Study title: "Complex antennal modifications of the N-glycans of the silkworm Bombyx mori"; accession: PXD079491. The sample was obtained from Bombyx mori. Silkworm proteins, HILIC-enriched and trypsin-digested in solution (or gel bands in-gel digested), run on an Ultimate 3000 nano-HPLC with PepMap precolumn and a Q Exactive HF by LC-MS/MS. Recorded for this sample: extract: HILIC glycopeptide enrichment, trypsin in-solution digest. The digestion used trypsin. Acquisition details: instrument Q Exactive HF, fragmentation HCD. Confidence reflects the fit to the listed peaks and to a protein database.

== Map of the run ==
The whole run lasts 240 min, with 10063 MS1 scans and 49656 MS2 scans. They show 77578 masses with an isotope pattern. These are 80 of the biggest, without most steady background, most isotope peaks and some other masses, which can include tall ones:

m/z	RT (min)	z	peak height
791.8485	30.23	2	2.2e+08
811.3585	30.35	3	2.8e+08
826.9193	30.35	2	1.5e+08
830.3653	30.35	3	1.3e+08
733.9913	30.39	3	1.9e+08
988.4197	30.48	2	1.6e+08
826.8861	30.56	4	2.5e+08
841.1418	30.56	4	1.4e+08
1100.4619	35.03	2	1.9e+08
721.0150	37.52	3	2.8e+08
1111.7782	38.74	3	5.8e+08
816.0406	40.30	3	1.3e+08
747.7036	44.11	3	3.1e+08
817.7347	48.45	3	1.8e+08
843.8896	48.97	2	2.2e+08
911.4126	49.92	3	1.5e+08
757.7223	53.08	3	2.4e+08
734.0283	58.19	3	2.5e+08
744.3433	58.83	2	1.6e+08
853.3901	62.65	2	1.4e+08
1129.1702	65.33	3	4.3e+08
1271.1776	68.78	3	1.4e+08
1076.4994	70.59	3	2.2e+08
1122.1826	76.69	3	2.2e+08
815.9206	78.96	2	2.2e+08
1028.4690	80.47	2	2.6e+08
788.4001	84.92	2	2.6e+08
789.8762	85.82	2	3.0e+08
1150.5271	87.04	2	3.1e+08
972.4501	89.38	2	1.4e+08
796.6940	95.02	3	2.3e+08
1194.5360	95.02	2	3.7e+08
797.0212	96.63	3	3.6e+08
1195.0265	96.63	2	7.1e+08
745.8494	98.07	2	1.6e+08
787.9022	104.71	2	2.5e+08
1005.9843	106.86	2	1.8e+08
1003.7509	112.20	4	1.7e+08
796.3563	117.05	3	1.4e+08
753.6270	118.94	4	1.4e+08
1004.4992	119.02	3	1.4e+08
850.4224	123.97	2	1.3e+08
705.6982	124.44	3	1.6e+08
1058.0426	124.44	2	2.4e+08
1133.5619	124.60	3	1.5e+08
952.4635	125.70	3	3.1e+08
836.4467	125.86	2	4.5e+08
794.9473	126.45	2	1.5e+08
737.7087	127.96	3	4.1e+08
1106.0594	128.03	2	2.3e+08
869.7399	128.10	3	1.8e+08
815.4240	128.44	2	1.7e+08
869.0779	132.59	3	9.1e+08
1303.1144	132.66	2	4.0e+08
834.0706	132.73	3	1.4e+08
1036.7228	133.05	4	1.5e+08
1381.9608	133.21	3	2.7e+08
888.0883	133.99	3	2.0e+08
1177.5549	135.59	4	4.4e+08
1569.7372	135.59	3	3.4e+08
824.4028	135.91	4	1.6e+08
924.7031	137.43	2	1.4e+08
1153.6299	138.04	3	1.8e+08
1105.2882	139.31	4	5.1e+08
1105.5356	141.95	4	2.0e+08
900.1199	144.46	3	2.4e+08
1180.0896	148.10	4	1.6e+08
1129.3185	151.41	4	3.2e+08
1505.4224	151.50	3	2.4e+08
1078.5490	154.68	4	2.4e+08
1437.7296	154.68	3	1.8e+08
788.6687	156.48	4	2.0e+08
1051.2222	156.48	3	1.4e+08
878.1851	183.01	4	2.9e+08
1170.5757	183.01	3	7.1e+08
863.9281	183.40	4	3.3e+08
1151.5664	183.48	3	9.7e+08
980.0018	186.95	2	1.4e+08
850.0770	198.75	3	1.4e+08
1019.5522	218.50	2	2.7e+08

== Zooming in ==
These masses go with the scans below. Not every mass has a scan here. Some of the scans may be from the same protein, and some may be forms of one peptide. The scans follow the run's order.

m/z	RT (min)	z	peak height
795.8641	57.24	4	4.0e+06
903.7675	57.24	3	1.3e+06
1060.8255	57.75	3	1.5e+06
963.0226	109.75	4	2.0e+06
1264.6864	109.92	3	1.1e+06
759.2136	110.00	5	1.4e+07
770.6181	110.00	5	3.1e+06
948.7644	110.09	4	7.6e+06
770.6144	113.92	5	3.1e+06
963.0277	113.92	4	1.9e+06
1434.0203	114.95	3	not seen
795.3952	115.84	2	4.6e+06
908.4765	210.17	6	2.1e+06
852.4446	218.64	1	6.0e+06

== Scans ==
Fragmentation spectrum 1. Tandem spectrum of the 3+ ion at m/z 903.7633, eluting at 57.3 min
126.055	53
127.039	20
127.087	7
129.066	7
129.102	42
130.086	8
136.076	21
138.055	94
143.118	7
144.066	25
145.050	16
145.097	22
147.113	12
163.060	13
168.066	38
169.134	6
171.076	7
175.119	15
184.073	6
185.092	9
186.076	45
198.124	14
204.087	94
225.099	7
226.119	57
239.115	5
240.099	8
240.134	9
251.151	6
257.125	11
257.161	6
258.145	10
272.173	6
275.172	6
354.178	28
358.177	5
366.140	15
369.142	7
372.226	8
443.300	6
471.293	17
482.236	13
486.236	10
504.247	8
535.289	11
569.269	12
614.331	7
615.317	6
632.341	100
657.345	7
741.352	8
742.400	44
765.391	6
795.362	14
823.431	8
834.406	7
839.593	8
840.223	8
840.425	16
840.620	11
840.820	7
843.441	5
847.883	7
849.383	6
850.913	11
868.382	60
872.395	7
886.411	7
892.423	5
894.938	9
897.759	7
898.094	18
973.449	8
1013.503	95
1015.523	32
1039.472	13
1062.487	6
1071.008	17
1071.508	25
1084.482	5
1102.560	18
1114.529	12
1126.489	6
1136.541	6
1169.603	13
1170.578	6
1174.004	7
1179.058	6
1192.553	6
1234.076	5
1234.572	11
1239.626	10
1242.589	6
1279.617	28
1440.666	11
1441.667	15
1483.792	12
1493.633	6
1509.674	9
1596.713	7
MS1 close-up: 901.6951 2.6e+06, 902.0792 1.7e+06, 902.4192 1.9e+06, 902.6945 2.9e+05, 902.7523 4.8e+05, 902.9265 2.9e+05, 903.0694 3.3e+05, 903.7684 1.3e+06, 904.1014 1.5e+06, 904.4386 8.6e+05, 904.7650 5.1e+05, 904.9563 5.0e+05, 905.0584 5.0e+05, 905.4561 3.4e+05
Best match: PQQQSPVYDNNAQHSPSAQPPYQK
Conf.: 99%
Other candidates: none
Peak assignments:
y5: 632.34
b2: 226.12
y1-H2O: 129.10
y9: 1015.52
b3: 354.18
y19^2+ iso1: 1071.51
imm. Y: 136.08
y10: 1102.56
prec-NH3^3+: 898.09
y19^2+: 1071.01
b14-H2O^2+: 795.36
a2: 198.12
b4: 482.24
b19^2+: 1039.47
y20^2+: 1114.53
y1: 147.11
b5: 569.27
y4: 535.29
y22-NH3^2+ iso1: 1234.57
internal QPPY: 486.24
y11: 1239.63
y2-NH3: 258.15
y1-NH3: 130.09
prec-H2O^3+: 897.76
b15^2+: 847.88
y22^2+: 1242.59
y5-NH3: 615.32
y19-NH3^2+: 1062.49
b7: 765.39
y2-H2O: 257.16
y2: 275.17
internal PPY: 358.18
y22-NH3^2+: 1234.08

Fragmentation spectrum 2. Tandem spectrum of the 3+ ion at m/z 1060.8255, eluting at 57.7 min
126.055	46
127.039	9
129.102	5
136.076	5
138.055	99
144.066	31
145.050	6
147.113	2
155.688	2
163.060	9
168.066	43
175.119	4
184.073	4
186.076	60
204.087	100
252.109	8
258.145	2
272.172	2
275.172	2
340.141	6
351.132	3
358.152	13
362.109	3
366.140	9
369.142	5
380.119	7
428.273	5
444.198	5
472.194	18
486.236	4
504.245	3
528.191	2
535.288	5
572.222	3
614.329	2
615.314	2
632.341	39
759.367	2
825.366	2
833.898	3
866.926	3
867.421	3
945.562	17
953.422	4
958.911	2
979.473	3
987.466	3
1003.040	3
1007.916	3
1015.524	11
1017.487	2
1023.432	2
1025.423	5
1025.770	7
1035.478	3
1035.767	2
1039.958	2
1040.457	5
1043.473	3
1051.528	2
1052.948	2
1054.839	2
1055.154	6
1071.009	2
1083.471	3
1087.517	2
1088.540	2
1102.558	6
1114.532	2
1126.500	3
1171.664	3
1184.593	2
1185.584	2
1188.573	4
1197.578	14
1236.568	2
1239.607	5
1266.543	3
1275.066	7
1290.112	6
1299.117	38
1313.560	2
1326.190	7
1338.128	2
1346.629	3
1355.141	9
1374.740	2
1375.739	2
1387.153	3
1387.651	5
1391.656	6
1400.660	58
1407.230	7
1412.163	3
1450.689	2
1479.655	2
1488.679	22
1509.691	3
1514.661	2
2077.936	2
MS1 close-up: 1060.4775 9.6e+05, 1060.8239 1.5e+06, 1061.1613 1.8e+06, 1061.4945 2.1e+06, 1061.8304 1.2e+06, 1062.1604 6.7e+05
Against scan 1, this peptide measures about 471.19 Da heavier. Recurring here: that scan's y2, y4, y5, y9, y10, y11, y19^2+ and y20^2+. Moved by the same mass, divided by the ion's charge: scan 1's b3 to 825.37 (b7 here), b4 to 953.42 (b8 here), b5 to 1040.46 (b9 here), b7 to 1236.57 (b11 here), b15^2+ to 1083.47 (b19^2+ here).
Best match: GYHNPQQQSPVYDNNAQHSPSAQPPYQK
Conf.: 99%
Other candidates: none
Peak assignments:
y5: 632.34
b4: 472.19
b3: 358.15
y9: 1015.52
y24^2+: 1355.14
b23^2+: 1275.07
prec-NH3^3+: 1055.15
b3-H2O: 340.14
y10: 1102.56
b9: 1040.46
y4: 535.29
y11: 1239.61
y1-H2O: 129.10
a4: 444.20
imm. Y: 136.08
b8: 953.42
b19^2+: 1083.47
y26^3+: 987.47
b23-NH3^2+: 1266.54
y15^2+: 833.90
y24-NH3^2+: 1346.63
y25^2+: 1412.16
b13: 1514.66
y2-NH3: 258.15
y1: 147.11
b7: 825.37
b18^2+: 1039.96
y5-NH3: 615.31
y2: 275.17
y19^2+: 1071.01
y20^2+: 1114.53
b11: 1236.57
b9-NH3: 1023.43

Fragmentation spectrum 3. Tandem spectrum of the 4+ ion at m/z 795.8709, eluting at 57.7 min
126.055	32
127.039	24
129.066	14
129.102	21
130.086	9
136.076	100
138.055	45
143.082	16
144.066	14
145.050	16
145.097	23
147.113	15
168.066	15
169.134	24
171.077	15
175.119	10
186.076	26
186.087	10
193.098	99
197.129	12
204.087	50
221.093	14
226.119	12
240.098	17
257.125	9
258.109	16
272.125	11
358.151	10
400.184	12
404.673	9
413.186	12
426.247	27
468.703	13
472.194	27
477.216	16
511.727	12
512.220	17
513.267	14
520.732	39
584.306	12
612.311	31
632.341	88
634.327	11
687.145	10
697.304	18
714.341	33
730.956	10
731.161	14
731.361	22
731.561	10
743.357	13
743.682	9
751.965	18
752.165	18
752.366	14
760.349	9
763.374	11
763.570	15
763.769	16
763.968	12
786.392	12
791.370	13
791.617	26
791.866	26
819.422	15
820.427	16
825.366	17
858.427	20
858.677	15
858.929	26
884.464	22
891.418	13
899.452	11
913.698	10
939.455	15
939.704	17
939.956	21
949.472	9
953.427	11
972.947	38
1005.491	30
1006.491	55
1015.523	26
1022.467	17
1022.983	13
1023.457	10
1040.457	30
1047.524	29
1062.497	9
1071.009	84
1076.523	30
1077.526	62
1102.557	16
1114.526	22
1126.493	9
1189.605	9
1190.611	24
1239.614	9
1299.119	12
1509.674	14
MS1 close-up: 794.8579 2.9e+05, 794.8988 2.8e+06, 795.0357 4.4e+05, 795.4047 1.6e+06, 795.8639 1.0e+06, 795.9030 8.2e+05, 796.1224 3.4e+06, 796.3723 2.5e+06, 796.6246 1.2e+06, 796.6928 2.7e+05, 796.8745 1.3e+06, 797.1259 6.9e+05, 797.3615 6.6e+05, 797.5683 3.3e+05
Same neutral mass as scan 2, at another charge and at about the same time. Recurring here: that scan's b9, y1, y5, y9, y10, y11, y19^2+ and y20^2+.
Best match: GYHNPQQQSPVYDNNAQHSPSAQPPYQK
Conf.: 99%
Other candidates: none
Peak assignments:
imm. Y: 136.08
a2: 193.10
y5: 632.34
y19^2+: 1071.01
b9^2+: 520.73
y17^2+: 972.95
y19^3+: 714.34
b9: 1040.46
b4: 472.19
prec-NH3^4+ iso1: 791.87
y9: 1015.52
prec-NH3^4+: 791.62
internal PV-CO: 169.13
y20^2+: 1114.53
y1-H2O: 129.10
b6: 697.30
b9-NH3^2+: 512.22
b7: 825.37
y10: 1102.56
b8^2+: 477.22
y1: 147.11
b2: 221.09
y16^2+: 891.42
b8-NH3^2+: 468.70
prec-H2O^4+: 791.37
y20^3+: 743.36
internal PQ: 226.12
internal PV: 197.13
b9-H2O^2+: 511.73
b7^2+: 413.19
internal SPS: 272.13
b8: 953.43
internal NA: 186.09
b3: 358.15
y1-NH3: 130.09
y19-NH3^2+: 1062.50
internal QQ: 257.13
y11: 1239.61
b7-NH3^2+: 404.67

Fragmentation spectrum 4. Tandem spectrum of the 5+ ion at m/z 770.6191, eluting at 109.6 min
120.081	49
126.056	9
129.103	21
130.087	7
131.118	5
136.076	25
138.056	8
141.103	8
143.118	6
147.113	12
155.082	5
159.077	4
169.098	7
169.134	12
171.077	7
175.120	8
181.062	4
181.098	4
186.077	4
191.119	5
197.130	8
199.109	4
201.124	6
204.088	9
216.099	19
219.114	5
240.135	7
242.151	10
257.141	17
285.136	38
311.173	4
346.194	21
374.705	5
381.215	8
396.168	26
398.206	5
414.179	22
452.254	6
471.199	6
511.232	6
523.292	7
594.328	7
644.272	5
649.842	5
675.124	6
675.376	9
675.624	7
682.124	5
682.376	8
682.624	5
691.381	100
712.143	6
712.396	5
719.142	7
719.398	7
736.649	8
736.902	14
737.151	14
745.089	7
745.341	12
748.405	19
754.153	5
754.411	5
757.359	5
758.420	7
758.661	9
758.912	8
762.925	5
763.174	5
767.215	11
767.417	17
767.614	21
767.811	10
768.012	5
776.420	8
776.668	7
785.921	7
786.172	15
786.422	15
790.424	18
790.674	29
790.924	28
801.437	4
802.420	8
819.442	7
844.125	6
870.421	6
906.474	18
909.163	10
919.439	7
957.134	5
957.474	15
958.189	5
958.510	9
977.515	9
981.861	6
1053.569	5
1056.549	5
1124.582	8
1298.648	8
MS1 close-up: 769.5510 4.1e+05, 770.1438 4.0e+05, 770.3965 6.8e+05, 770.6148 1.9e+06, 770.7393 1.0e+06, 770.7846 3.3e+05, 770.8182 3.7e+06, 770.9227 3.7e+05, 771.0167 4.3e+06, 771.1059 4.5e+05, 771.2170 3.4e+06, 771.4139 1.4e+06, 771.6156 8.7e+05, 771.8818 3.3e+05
Best match: HFEPPPSTITLRPQPPVH[+57.0215]QKPSPVFASQPAAASFK
Conf.: 25%
Other candidates: none
Peak assignments:
y7: 691.38
imm. F: 120.08
b2: 285.14
b3-H2O: 396.17
b3: 414.18
y7^2+: 346.19
prec-NH3^5+ iso2: 767.61
y1-H2O: 129.10
y9: 906.47
a2: 257.14
prec-NH3^5+ iso1: 767.42
y1: 147.11
prec-NH3^5+: 767.22
prec-NH3^5+ iso3: 767.81
b24^3+: 909.16
y10: 977.52
y3: 381.22
y11: 1124.58
y8-NH3: 802.42
y6: 594.33
y1-NH3: 130.09
y5: 523.29
internal PAA: 240.14
y8: 819.44
b4: 511.23
y4: 452.25
b26^3+: 981.86
b28^3+: 1053.57
b25^3+: 958.19
internal PAAAS: 398.21
internal PAAA: 311.17
b14^2+: 801.44

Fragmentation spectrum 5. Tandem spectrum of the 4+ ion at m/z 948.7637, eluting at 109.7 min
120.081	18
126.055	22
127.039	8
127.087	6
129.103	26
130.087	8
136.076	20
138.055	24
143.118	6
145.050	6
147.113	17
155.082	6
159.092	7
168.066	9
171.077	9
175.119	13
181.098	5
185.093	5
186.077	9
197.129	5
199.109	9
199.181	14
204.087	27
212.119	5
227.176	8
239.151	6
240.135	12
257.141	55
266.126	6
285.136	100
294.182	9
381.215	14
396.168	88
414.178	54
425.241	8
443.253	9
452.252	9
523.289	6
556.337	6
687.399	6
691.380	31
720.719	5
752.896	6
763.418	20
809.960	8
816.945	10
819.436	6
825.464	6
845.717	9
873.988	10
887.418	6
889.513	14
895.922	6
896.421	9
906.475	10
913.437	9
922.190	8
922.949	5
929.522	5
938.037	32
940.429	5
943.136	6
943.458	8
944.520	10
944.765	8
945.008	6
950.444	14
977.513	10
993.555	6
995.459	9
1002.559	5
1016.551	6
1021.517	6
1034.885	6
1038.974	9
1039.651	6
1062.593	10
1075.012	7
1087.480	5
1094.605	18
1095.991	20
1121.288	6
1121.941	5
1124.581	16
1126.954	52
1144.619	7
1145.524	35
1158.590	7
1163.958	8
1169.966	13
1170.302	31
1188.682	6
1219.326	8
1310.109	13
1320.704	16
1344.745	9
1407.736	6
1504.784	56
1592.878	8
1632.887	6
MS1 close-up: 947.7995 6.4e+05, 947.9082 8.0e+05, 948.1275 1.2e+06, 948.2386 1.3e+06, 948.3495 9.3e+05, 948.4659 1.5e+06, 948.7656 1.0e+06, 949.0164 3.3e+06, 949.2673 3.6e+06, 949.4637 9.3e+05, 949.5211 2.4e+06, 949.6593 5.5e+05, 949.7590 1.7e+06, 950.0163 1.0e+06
Best match: HFEPPPSTITLRPQPPVHQKPSPVFASQPAAASFK
Conf.: 99%
Other candidates: none
Peak assignments:
b2: 285.14
b3-H2O: 396.17
y15: 1504.78
a2: 257.14
b3: 414.18
y32^3+: 1126.95
y7: 691.38
y33^3+ iso1: 1170.30
y1-H2O: 129.10
b20^3+: 763.42
y31^3+: 1094.61
imm. F: 120.08
y1: 147.11
y13: 1320.70
y11: 1124.58
y3: 381.22
y33^3+: 1169.97
internal PAA: 240.14
y16^2+: 816.95
y10: 977.51
y9: 906.48
y4: 452.25
y2: 294.18
y30^2+: 1592.88
y1-NH3: 130.09
b20^2+: 1144.62
y15^2+: 752.90
internal PPVHQK: 687.40
y16: 1632.89
b18^2+: 1016.55
y14: 1407.74
internal HQ: 266.13
y5: 523.29
y8: 819.44
internal PS: 185.09
b19^3+: 720.72
internal PV: 197.13
y26^3+: 929.52

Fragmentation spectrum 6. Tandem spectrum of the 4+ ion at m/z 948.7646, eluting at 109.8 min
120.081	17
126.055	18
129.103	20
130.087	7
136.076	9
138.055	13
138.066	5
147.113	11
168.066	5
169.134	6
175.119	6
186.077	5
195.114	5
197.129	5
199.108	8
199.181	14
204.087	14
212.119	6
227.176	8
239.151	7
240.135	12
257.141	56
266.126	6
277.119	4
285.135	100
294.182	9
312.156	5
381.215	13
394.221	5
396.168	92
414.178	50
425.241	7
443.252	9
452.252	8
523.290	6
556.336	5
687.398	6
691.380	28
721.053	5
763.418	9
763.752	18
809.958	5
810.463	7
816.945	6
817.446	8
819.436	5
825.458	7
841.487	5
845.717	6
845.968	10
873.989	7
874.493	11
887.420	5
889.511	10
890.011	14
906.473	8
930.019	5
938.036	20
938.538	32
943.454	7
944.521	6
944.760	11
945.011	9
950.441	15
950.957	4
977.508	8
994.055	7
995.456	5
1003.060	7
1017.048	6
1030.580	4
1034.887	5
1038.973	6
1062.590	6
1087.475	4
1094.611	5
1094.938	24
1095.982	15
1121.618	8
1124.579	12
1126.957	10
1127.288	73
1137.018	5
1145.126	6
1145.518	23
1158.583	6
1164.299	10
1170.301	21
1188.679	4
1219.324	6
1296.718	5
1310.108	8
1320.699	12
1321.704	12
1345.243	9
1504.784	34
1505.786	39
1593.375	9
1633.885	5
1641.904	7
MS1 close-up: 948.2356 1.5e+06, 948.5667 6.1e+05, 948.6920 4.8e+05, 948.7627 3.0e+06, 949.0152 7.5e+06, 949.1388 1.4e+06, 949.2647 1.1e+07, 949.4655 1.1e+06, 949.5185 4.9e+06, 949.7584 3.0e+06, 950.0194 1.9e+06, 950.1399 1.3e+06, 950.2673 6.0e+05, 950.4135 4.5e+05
Same precursor as scan 5 and at about the same time. Recurring here: that scan's y9, y10, y11, y13, y15, y16^2+, y31^3+ and y32^3+.
Best match: HFEPPPSTITLRPQPPVHQKPSPVFASQPAAASFK
Conf.: 90%
Other candidates: none
Peak assignments:
b2: 285.14
b3-H2O: 396.17
a2: 257.14
b3: 414.18
y15 iso1: 1505.79
y15: 1504.78
y7: 691.38
y1-H2O: 129.10
b20^3+ iso1: 763.75
imm. F: 120.08
y3: 381.22
y11: 1124.58
y13 iso1: 1321.70
y13: 1320.70
internal PAA: 240.14
y1: 147.11
y32^3+: 1126.96
y2: 294.18
b20^3+: 763.42
y9: 906.47
y16^2+ iso1: 817.45
y10: 977.51
y4: 452.25
y1-NH3: 130.09
internal PPVHQK: 687.40
y16^2+: 816.95
y5: 523.29
internal HQK: 394.22
y31^3+: 1094.61
y8: 819.44

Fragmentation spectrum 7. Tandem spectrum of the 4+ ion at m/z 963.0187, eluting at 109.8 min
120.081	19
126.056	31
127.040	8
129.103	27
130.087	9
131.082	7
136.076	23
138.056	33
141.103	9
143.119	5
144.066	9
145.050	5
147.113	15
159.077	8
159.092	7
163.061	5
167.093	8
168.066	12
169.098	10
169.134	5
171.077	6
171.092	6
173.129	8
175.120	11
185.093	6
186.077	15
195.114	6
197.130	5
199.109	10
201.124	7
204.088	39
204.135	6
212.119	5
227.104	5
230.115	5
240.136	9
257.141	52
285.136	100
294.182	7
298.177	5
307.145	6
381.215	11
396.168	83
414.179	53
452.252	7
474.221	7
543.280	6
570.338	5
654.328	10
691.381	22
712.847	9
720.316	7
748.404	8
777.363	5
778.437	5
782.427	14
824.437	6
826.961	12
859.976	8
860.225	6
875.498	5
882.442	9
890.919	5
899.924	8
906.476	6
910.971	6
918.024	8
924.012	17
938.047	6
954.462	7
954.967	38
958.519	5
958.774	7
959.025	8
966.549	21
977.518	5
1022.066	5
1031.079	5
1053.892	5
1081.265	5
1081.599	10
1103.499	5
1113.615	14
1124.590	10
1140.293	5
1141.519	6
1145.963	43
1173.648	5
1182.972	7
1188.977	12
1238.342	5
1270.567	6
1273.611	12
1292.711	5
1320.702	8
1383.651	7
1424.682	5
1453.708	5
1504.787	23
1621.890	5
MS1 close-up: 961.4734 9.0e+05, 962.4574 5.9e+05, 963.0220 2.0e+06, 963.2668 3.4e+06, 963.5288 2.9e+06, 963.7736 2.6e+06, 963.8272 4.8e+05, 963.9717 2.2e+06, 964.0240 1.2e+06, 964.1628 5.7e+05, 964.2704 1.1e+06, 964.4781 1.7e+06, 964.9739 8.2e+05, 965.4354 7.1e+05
Best match: HFEPPPSTITLRPQPPVH[+57.0215]QKPSPVFASQPAAASFK
Conf.: 25%
Other candidates: none
Peak assignments:
b2: 285.14
b3-H2O: 396.17
b3: 414.18
a2: 257.14
y32^3+: 1145.96
y1-H2O: 129.10
y15: 1504.79
y7: 691.38
imm. F: 120.08
y1: 147.11
b20^3+: 782.43
y31^3+: 1113.62
y33^3+: 1188.98
y3: 381.22
y30^3+ iso1: 1081.60
internal PA: 169.10
internal EP-CO: 199.11
internal PA-CO: 141.10
y1-NH3: 130.09
internal PAA: 240.14
prec-H2O^4+ iso2: 959.03
internal AS: 159.08
y13: 1320.70
y2: 294.18
y4: 452.25
internal AS-CO: 131.08
prec-H2O^4+ iso1: 958.77
internal PS: 185.09
y9: 906.48
internal PP: 195.11
y10: 977.52
internal EP: 227.10
internal AAS: 230.12
internal PV: 197.13
internal PV-CO: 169.13
prec-H2O^4+: 958.52
y30^3+: 1081.27

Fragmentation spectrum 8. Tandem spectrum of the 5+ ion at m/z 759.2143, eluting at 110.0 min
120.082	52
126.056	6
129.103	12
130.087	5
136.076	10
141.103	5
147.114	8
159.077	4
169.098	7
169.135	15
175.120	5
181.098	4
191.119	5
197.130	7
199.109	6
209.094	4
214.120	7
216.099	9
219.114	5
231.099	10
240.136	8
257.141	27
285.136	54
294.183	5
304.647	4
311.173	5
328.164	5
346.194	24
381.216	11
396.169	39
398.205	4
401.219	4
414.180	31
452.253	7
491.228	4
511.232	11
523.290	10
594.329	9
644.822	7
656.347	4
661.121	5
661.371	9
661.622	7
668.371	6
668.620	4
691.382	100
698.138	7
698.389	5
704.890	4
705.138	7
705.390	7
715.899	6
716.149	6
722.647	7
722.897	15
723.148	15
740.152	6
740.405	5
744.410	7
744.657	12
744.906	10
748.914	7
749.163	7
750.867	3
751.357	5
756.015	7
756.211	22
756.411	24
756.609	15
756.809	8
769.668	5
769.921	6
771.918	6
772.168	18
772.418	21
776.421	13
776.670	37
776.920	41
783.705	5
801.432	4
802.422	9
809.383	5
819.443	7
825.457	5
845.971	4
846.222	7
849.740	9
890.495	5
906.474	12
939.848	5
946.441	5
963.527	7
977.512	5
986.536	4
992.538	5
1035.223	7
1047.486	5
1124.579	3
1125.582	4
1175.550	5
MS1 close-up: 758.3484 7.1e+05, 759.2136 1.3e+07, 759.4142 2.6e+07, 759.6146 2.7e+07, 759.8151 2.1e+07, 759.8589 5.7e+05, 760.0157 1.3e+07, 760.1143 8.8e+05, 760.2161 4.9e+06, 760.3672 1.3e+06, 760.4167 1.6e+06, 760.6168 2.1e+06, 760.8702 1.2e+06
Same neutral mass as scan 6, in a different charge state and at about the same time. Recurring here: that scan's y3, y4, y5, y7, y8, y9, y10 and y11.
Best match: HFEPPPSTITLRPQPPVHQKPSPVFASQPAAASFK
Conf.: 90%
Other candidates: none
Peak assignments:
y7: 691.38
b2: 285.14
imm. F: 120.08
b3-H2O: 396.17
b3: 414.18
a2: 257.14
y7^2+: 346.19
internal PV-CO: 169.14
y1-H2O: 129.10
y9: 906.47
y3: 381.22
b4: 511.23
y5: 523.29
internal SQ: 216.10
y6: 594.33
y1: 147.11
internal PAA: 240.14
y8: 819.44
internal PV: 197.13
y4: 452.25
internal PA: 169.10
internal AAA: 214.12
internal FA-CO: 191.12
y10: 977.51
internal PA-CO: 141.10
internal FA: 219.11
y1-NH3: 130.09
internal PAAA: 311.17
y2: 294.18
internal PAAAS: 398.21
b14^2+: 801.43
y11 iso1: 1125.58
b5^2+: 304.65
internal AS: 159.08
y8-H2O^2+: 401.22
y11: 1124.58

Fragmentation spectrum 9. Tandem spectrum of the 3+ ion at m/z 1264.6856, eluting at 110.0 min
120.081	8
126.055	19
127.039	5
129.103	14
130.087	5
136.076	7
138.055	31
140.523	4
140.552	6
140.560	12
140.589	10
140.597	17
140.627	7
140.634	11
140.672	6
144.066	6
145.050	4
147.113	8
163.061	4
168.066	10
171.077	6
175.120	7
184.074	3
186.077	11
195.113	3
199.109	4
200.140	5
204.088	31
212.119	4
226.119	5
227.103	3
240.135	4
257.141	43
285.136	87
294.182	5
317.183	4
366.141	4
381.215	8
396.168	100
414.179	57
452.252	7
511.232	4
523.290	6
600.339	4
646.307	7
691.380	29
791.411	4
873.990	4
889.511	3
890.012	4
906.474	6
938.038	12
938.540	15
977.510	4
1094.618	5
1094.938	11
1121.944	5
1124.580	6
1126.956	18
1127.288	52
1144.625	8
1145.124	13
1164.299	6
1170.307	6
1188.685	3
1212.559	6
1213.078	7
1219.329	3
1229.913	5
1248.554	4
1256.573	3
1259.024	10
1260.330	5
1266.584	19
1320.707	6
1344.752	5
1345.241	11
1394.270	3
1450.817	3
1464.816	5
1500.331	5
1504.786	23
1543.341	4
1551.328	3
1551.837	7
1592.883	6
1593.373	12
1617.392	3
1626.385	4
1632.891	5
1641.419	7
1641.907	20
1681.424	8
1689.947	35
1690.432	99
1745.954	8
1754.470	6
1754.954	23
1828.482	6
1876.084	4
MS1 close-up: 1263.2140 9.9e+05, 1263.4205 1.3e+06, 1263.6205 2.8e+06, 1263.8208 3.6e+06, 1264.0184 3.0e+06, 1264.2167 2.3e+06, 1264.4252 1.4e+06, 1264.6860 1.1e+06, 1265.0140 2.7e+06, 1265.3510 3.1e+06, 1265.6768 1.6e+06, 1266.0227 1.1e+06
Same neutral mass as scan 8, at another charge and at about the same time. Shared peaks include that scan's y2, y3, y4, y5, y7, y9, y10 and y11.
Best match: HFEPPPSTITLRPQPPVHQKPSPVFASQPAAASFK
Conf.: 90%
Other candidates: none
Peak assignments:
b3-H2O: 396.17
b2: 285.14
b3: 414.18
y32^3+ iso1: 1127.29
a2: 257.14
y7: 691.38
y15: 1504.79
y32^3+: 1126.96
y1-H2O: 129.10
b20^2+ iso1: 1145.12
y30^2+ iso1: 1593.37
y3: 381.22
b20^2+: 1144.63
y32-NH3^2+: 1681.42
imm. F: 120.08
y1: 147.11
b28^2+ iso1: 1551.84
y4: 452.25
y5: 523.29
y9: 906.47
y13: 1320.71
y30^2+: 1592.88
y11: 1124.58
y16: 1632.89
y1-NH3: 130.09
internal PQ: 226.12
y2: 294.18
b4: 511.23
internal PAA: 240.14
y10: 977.51
internal EP-CO: 199.11
b28^2+: 1551.33
internal EP: 227.10
internal PP: 195.11

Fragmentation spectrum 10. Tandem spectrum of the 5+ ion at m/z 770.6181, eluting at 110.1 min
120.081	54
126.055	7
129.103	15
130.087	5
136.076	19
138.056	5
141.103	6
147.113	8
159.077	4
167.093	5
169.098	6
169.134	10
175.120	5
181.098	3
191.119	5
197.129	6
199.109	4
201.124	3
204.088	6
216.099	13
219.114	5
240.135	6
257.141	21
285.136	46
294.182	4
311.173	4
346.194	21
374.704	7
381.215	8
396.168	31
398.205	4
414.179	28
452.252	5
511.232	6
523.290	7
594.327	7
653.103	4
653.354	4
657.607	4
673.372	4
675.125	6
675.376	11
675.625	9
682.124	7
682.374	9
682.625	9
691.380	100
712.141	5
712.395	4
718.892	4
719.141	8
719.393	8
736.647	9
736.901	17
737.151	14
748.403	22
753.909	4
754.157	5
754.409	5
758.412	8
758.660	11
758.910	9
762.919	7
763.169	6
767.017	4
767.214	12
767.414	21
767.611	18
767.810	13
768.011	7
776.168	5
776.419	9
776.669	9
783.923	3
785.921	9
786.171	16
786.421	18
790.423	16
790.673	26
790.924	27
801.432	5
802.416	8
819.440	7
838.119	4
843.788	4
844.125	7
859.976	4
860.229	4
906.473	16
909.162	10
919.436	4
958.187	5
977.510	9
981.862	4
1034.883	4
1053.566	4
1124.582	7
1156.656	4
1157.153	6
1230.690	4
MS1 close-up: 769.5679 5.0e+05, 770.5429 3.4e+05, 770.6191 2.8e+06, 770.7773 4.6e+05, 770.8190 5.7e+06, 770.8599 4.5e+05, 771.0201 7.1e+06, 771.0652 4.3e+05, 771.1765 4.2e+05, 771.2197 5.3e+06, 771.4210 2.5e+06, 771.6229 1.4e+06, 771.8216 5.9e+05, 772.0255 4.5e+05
Best match: HFEPPPSTITLRPQPPVH[+57.0215]QKPSPVFASQPAAASFK
Conf.: 25%
Other candidates: none
Peak assignments:
y7: 691.38
imm. F: 120.08
b2: 285.14
b3-H2O: 396.17
b3: 414.18
prec-NH3^5+ iso1: 767.41
y7^2+: 346.19
a2: 257.14
prec-NH3^5+ iso2: 767.61
y9: 906.47
y1-H2O: 129.10
internal SQ: 216.10
prec-NH3^5+ iso3: 767.81
prec-NH3^5+: 767.21
internal PV-CO: 169.13
b24^3+: 909.16
y10: 977.51
y3: 381.22
y1: 147.11
y8-NH3: 802.42
y6: 594.33
b22^3+ iso1: 844.13
y5: 523.29
y11: 1124.58
y8: 819.44
internal PA-CO: 141.10
internal PAA: 240.14
b4: 511.23
internal PA: 169.10
internal PV: 197.13
y4: 452.25
internal FA: 219.11
internal FA-CO: 191.12
y1-NH3: 130.09
b14^2+: 801.43
b25^3+: 958.19
internal PAAAS: 398.21
b28^3+: 1053.57
internal PAAA: 311.17
prec-H2O^5+: 767.02
b26^3+: 981.86
b22^3+: 843.79
internal AS: 159.08
y2: 294.18
y7-H2O: 673.37

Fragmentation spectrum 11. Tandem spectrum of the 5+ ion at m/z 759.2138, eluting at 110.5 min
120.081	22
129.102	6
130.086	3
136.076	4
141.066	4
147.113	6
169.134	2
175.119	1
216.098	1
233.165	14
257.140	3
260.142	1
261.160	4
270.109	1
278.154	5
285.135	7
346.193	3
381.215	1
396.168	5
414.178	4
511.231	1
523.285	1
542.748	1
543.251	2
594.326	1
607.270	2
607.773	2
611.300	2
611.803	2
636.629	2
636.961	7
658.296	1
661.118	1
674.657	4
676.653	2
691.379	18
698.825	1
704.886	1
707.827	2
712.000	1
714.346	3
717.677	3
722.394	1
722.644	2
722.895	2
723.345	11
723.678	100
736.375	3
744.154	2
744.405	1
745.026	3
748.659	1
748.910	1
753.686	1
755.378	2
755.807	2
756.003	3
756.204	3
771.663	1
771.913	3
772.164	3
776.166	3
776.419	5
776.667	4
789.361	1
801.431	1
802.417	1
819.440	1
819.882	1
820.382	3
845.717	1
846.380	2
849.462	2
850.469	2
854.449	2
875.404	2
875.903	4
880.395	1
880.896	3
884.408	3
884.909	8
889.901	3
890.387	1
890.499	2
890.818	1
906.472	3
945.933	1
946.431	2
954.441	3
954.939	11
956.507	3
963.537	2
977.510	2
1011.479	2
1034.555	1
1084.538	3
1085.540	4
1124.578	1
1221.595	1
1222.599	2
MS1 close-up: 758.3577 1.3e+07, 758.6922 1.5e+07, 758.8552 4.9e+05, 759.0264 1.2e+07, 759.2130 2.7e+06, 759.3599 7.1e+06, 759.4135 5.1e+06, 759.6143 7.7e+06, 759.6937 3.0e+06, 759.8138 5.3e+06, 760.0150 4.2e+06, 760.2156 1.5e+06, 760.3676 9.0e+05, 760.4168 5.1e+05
Same neutral mass as scan 9, in a different charge state. Recurring here: that scan's b4, y1, y3, y5, y7, y9, y10 and y11.
Best match: HFEPPPSTITLRPQPPVHQKPSPVFASQPAAASFK
Conf.: 90%
Other candidates: none
Peak assignments:
imm. F: 120.08
y7: 691.38
b2: 285.14
y1: 147.11
y1-H2O: 129.10
b3-H2O: 396.17
b3: 414.18
y7^2+: 346.19
prec-NH3^5+ iso1: 756.00
a2: 257.14
y9: 906.47
y1-NH3: 130.09
prec-NH3^5+ iso2: 756.20
prec-NH3^5+: 755.81
b8-H2O: 875.40
y10: 977.51
y6: 594.33
y11: 1124.58
b4: 511.23
y8: 819.44
y8-NH3: 802.42
b28^3+: 1034.56
y3: 381.22
y5: 523.29
b14^2+: 801.43

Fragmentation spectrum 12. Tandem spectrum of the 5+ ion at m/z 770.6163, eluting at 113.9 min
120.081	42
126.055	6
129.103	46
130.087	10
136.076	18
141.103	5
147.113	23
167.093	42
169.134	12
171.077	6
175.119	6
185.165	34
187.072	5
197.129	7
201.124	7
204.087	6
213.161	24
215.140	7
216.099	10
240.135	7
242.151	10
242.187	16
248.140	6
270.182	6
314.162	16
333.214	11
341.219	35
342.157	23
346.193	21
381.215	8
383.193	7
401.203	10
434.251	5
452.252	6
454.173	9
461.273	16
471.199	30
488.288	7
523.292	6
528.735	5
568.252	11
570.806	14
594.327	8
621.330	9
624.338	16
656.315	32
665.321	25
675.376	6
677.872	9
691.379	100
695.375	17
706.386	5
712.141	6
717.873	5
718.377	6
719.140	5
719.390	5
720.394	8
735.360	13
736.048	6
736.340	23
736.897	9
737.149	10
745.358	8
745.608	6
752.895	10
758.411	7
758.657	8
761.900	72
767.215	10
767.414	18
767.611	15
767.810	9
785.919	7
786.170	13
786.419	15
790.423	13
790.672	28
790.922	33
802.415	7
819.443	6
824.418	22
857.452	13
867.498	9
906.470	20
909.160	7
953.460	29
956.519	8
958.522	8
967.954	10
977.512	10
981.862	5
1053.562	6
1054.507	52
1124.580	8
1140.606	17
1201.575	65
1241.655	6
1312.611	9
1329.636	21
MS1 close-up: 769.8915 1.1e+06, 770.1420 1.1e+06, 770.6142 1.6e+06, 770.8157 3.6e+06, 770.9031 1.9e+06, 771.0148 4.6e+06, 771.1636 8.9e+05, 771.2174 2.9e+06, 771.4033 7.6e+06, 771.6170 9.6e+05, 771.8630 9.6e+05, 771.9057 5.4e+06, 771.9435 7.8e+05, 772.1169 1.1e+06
Best match: [+57.0215]-HFEPPPSTITLRPQPPVHQKPSPVFASQPAAASFK
Conf.: 35%
Other candidates: none
Peak assignments:
y7: 691.38
y1-H2O: 129.10
imm. F: 120.08
a1: 167.09
b3: 471.20
b2: 342.16
y1: 147.11
y7^2+: 346.19
y9: 906.47
prec-NH3^5+ iso1: 767.41
a2: 314.16
prec-NH3^5+ iso2: 767.61
b4: 568.25
y1-NH3: 130.09
prec-NH3^5+: 767.22
y10: 977.51
y15^2+: 752.90
prec-NH3^5+ iso3: 767.81
y6: 594.33
y3: 381.22
y11: 1124.58
y8-NH3: 802.42
internal PPST: 383.19
b24^3+: 909.16
internal PAA: 240.14
y8: 819.44
y5: 523.29
y4: 452.25
b28^3+: 1053.56
b26^3+: 981.86

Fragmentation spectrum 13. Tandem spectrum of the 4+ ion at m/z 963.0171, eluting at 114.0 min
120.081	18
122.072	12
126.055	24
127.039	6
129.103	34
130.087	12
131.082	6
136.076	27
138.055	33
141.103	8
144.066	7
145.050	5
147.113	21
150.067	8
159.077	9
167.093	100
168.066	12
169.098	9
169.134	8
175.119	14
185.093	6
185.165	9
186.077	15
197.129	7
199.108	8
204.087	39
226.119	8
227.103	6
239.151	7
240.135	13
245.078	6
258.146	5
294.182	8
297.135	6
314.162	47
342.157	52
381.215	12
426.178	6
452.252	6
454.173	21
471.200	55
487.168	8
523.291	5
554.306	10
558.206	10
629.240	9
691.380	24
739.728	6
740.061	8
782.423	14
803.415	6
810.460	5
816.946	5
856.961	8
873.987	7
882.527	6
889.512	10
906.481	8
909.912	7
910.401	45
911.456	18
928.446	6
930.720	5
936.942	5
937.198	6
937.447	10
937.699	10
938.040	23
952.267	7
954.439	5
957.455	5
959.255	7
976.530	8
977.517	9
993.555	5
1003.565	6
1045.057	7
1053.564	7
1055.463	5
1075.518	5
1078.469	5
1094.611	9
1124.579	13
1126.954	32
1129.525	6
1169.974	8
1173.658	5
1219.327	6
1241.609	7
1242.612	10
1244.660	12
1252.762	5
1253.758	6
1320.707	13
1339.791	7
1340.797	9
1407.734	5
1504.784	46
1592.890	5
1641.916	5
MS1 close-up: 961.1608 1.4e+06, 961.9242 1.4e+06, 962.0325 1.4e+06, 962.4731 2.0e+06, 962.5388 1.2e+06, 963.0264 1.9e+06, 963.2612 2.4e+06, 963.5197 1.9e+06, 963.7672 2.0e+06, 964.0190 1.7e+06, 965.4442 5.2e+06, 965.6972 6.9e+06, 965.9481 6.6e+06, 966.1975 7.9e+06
Against scan 8, the neutral mass is about 57.00 Da heavier. Shared peaks include that scan's y2, y3, y4, y5, y7, y9, y10 and y11.
Best match: [+57.0215]-HFEPPPSTITLRPQPPVHQKPSPVFASQPAAASFK
Conf.: 65%
Other candidates: H[+57.0215]FEPPPSTITLRPQPPVHQKPSPVFASQPAAASFK, 10%
The doubt is over which residue is modified.
Peak assignments for the leading candidate:
a1: 167.09
b3: 471.20
b2: 342.16
a2: 314.16
y15: 1504.78
y1-H2O: 129.10
y32^3+: 1126.95
y7: 691.38
y1: 147.11
imm. F: 120.08
b20^3+: 782.42
y11: 1124.58
y13: 1320.71
internal PAA: 240.14
y1-NH3: 130.09
y3: 381.22
internal PA: 169.10
internal AS: 159.08
y31^3+: 1094.61
y10: 977.52
b19^3+ iso1: 740.06
y33^3+: 1169.97
y9: 906.48
y2: 294.18
internal PA-CO: 141.10
internal PQ: 226.12
b17^2+: 976.53
internal PV-CO: 169.13
b18^2+: 1045.06
b28^3+: 1053.56
internal PV: 197.13
internal AS-CO: 131.08
y4: 452.25
internal PS: 185.09
b3-H2O^2+: 227.10
b19^3+: 739.73
y16^2+: 816.95
y5: 523.29
y30^2+: 1592.89
y14: 1407.73

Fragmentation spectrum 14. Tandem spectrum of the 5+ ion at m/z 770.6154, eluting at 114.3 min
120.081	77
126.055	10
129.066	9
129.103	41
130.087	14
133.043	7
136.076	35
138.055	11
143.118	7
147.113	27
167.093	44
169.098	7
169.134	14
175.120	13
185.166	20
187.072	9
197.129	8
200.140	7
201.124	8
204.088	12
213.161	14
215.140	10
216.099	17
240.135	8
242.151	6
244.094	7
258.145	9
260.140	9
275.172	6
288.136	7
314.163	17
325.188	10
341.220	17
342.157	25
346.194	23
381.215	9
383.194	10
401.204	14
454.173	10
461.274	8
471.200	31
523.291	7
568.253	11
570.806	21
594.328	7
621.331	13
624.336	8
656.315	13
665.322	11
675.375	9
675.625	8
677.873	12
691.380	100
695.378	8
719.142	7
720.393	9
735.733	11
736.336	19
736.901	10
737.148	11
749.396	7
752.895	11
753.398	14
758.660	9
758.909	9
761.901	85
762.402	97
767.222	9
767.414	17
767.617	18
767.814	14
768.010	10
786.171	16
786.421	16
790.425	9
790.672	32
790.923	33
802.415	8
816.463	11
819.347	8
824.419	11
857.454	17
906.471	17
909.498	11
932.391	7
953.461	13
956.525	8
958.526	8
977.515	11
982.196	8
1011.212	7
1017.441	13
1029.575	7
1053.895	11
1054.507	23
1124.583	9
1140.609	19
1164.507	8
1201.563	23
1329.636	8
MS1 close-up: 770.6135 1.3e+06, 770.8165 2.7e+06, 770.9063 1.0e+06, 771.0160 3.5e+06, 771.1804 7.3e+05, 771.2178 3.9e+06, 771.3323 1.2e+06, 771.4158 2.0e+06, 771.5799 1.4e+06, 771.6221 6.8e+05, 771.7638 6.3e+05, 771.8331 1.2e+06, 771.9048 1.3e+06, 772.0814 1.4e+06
Best match: [+57.0215]-HFEPPPSTITLRPQPPVHQKPSPVFASQPAAASFK
Conf.: 35%
Other candidates: none
Peak assignments:
y7: 691.38
imm. F: 120.08
a1: 167.09
y1-H2O: 129.10
b3: 471.20
y1: 147.11
b2: 342.16
y7^2+: 346.19
y9: 906.47
a2: 314.16
y1-NH3: 130.09
y15^2+ iso1: 753.40
y10: 977.52
b4: 568.25
y15^2+: 752.90
internal PPST: 383.19
y11: 1124.58
y3: 381.22
y8-NH3: 802.42
internal PAA: 240.14
y5: 523.29
y6: 594.33

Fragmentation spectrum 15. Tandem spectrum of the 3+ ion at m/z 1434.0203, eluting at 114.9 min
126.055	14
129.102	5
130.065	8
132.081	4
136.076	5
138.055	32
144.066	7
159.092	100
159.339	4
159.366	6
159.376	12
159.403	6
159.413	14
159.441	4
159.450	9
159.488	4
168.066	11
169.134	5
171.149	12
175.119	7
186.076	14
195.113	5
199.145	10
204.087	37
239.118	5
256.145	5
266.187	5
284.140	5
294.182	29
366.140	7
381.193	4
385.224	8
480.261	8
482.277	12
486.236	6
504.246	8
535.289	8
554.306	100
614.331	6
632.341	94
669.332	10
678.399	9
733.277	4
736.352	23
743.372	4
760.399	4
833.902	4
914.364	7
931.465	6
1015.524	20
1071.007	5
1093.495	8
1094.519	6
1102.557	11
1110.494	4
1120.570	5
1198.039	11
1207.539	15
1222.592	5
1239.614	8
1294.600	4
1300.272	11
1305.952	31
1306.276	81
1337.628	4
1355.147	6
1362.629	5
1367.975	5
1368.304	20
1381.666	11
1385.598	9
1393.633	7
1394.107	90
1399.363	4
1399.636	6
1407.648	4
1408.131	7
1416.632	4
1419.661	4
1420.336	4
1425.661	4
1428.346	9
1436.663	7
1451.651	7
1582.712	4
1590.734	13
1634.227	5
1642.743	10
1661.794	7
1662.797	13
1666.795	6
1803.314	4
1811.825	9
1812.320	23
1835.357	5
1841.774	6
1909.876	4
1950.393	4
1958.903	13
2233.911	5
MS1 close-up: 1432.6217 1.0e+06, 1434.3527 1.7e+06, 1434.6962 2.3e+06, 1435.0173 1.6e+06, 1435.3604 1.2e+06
Relative to scan 2, the neutral mass is about 1119.58 Da heavier. Shared peaks include that scan's y4, y5, y9, y10, y11, y15^2+, y19^2+ and y24^2+.
Best match: VVWPPVPETN[+0.9840]GYHNPQQQSPVYDNNAQHSPSAQPPYQK
Conf.: 85%
Other candidates: none
Peak assignments:
imm. W: 159.09
y5: 632.34
internal PPV: 294.18
y32^2+ iso1: 1812.32
y9: 1015.52
y36^3+ iso1: 1368.30
y28^2+: 1590.73
b4: 482.28
a2: 171.15
y10: 1102.56
b2: 199.15
y32^2+: 1811.83
prec-NH3^3+: 1428.35
b6: 678.40
y11: 1239.61
y4: 535.29
b3: 385.22
internal VWPP: 480.26
internal QPPY: 486.24
y24^2+: 1355.15
y15: 1666.80
y1-H2O: 129.10
y36^3+: 1367.98
imm. Y: 136.08
y19^2+: 1071.01
y11-NH3: 1222.59
b10: 1120.57
y34^2+: 1909.88
y6-NH3: 743.37
y15^2+: 833.90
internal WPP: 381.19
y6: 760.40
y32-NH3^2+: 1803.31

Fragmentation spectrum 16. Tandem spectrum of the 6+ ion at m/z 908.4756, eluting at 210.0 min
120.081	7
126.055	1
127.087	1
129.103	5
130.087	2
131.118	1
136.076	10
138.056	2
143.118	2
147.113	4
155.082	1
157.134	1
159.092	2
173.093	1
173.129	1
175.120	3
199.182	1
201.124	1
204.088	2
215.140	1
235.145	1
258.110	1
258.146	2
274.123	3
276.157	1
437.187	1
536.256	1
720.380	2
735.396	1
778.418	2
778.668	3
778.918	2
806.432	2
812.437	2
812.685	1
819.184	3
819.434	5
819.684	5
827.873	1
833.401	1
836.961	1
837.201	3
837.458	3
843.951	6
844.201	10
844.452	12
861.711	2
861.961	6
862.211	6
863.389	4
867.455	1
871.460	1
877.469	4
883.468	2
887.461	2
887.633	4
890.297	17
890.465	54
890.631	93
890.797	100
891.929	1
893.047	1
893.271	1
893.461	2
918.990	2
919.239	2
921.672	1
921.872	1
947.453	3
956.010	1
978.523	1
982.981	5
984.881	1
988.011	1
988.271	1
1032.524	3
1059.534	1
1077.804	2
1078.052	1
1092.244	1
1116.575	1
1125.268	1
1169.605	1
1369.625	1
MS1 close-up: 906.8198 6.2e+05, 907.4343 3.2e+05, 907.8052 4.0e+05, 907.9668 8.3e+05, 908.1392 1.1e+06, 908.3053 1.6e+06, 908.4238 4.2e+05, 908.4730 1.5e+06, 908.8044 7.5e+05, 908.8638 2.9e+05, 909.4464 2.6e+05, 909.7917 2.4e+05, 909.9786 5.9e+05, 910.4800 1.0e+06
Best match: unidentified

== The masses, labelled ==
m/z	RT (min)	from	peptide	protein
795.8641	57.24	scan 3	GYHNPQQQSPVYDNNAQHSPSAQPPYQK	Zasp-like motif domain-containing protein (A0A8R2DJV7)
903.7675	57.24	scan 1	PQQQSPVYDNNAQHSPSAQPPYQK	Zasp-like motif domain-containing protein (A0A8R2DJV7)
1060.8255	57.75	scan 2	GYHNPQQQSPVYDNNAQHSPSAQPPYQK	Zasp-like motif domain-containing protein (A0A8R2DJV7)
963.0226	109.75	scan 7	HFEPPPSTITLRPQPPVH[+57.0215]QKPSPVFASQPAAASFK (only a guess)	Zasp-like motif domain-containing protein (A0A8R2DJV7), if the peptide is right
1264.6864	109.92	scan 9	HFEPPPSTITLRPQPPVHQKPSPVFASQPAAASFK	Zasp-like motif domain-containing protein (A0A8R2DJV7)
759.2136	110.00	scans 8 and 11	HFEPPPSTITLRPQPPVHQKPSPVFASQPAAASFK	Zasp-like motif domain-containing protein (A0A8R2DJV7)
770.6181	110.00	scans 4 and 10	HFEPPPSTITLRPQPPVH[+57.0215]QKPSPVFASQPAAASFK (only a guess)	Zasp-like motif domain-containing protein (A0A8R2DJV7), if the peptide is right
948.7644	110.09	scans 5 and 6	HFEPPPSTITLRPQPPVHQKPSPVFASQPAAASFK	Zasp-like motif domain-containing protein (A0A8R2DJV7)
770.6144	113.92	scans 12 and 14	[+57.0215]-HFEPPPSTITLRPQPPVHQKPSPVFASQPAAASFK (only a guess)	Zasp-like motif domain-containing protein (A0A8R2DJV7), if the peptide is right
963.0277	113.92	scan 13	[+57.0215]-HFEPPPSTITLRPQPPVHQKPSPVFASQPAAASFK (uncertain)	Zasp-like motif domain-containing protein (A0A8R2DJV7), if the peptide is right
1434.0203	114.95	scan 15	VVWPPVPETN[+0.9840]GYHNPQQQSPVYDNNAQHSPSAQPPYQK	Zasp-like motif domain-containing protein (A0A8R2DJV7)
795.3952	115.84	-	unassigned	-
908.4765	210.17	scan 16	unassigned	-
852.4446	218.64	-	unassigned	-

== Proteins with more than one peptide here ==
- Scans 1, 2, 3, 5, 6, 8, 9, 11 and 15: 4 peptides of Zasp-like motif domain-containing protein (A0A8R2DJV7). These scans cover residues 136-173 and 308-342 of its 421 residues. Scans 4, 7, 10, 12, 13 and 14 may belong here too.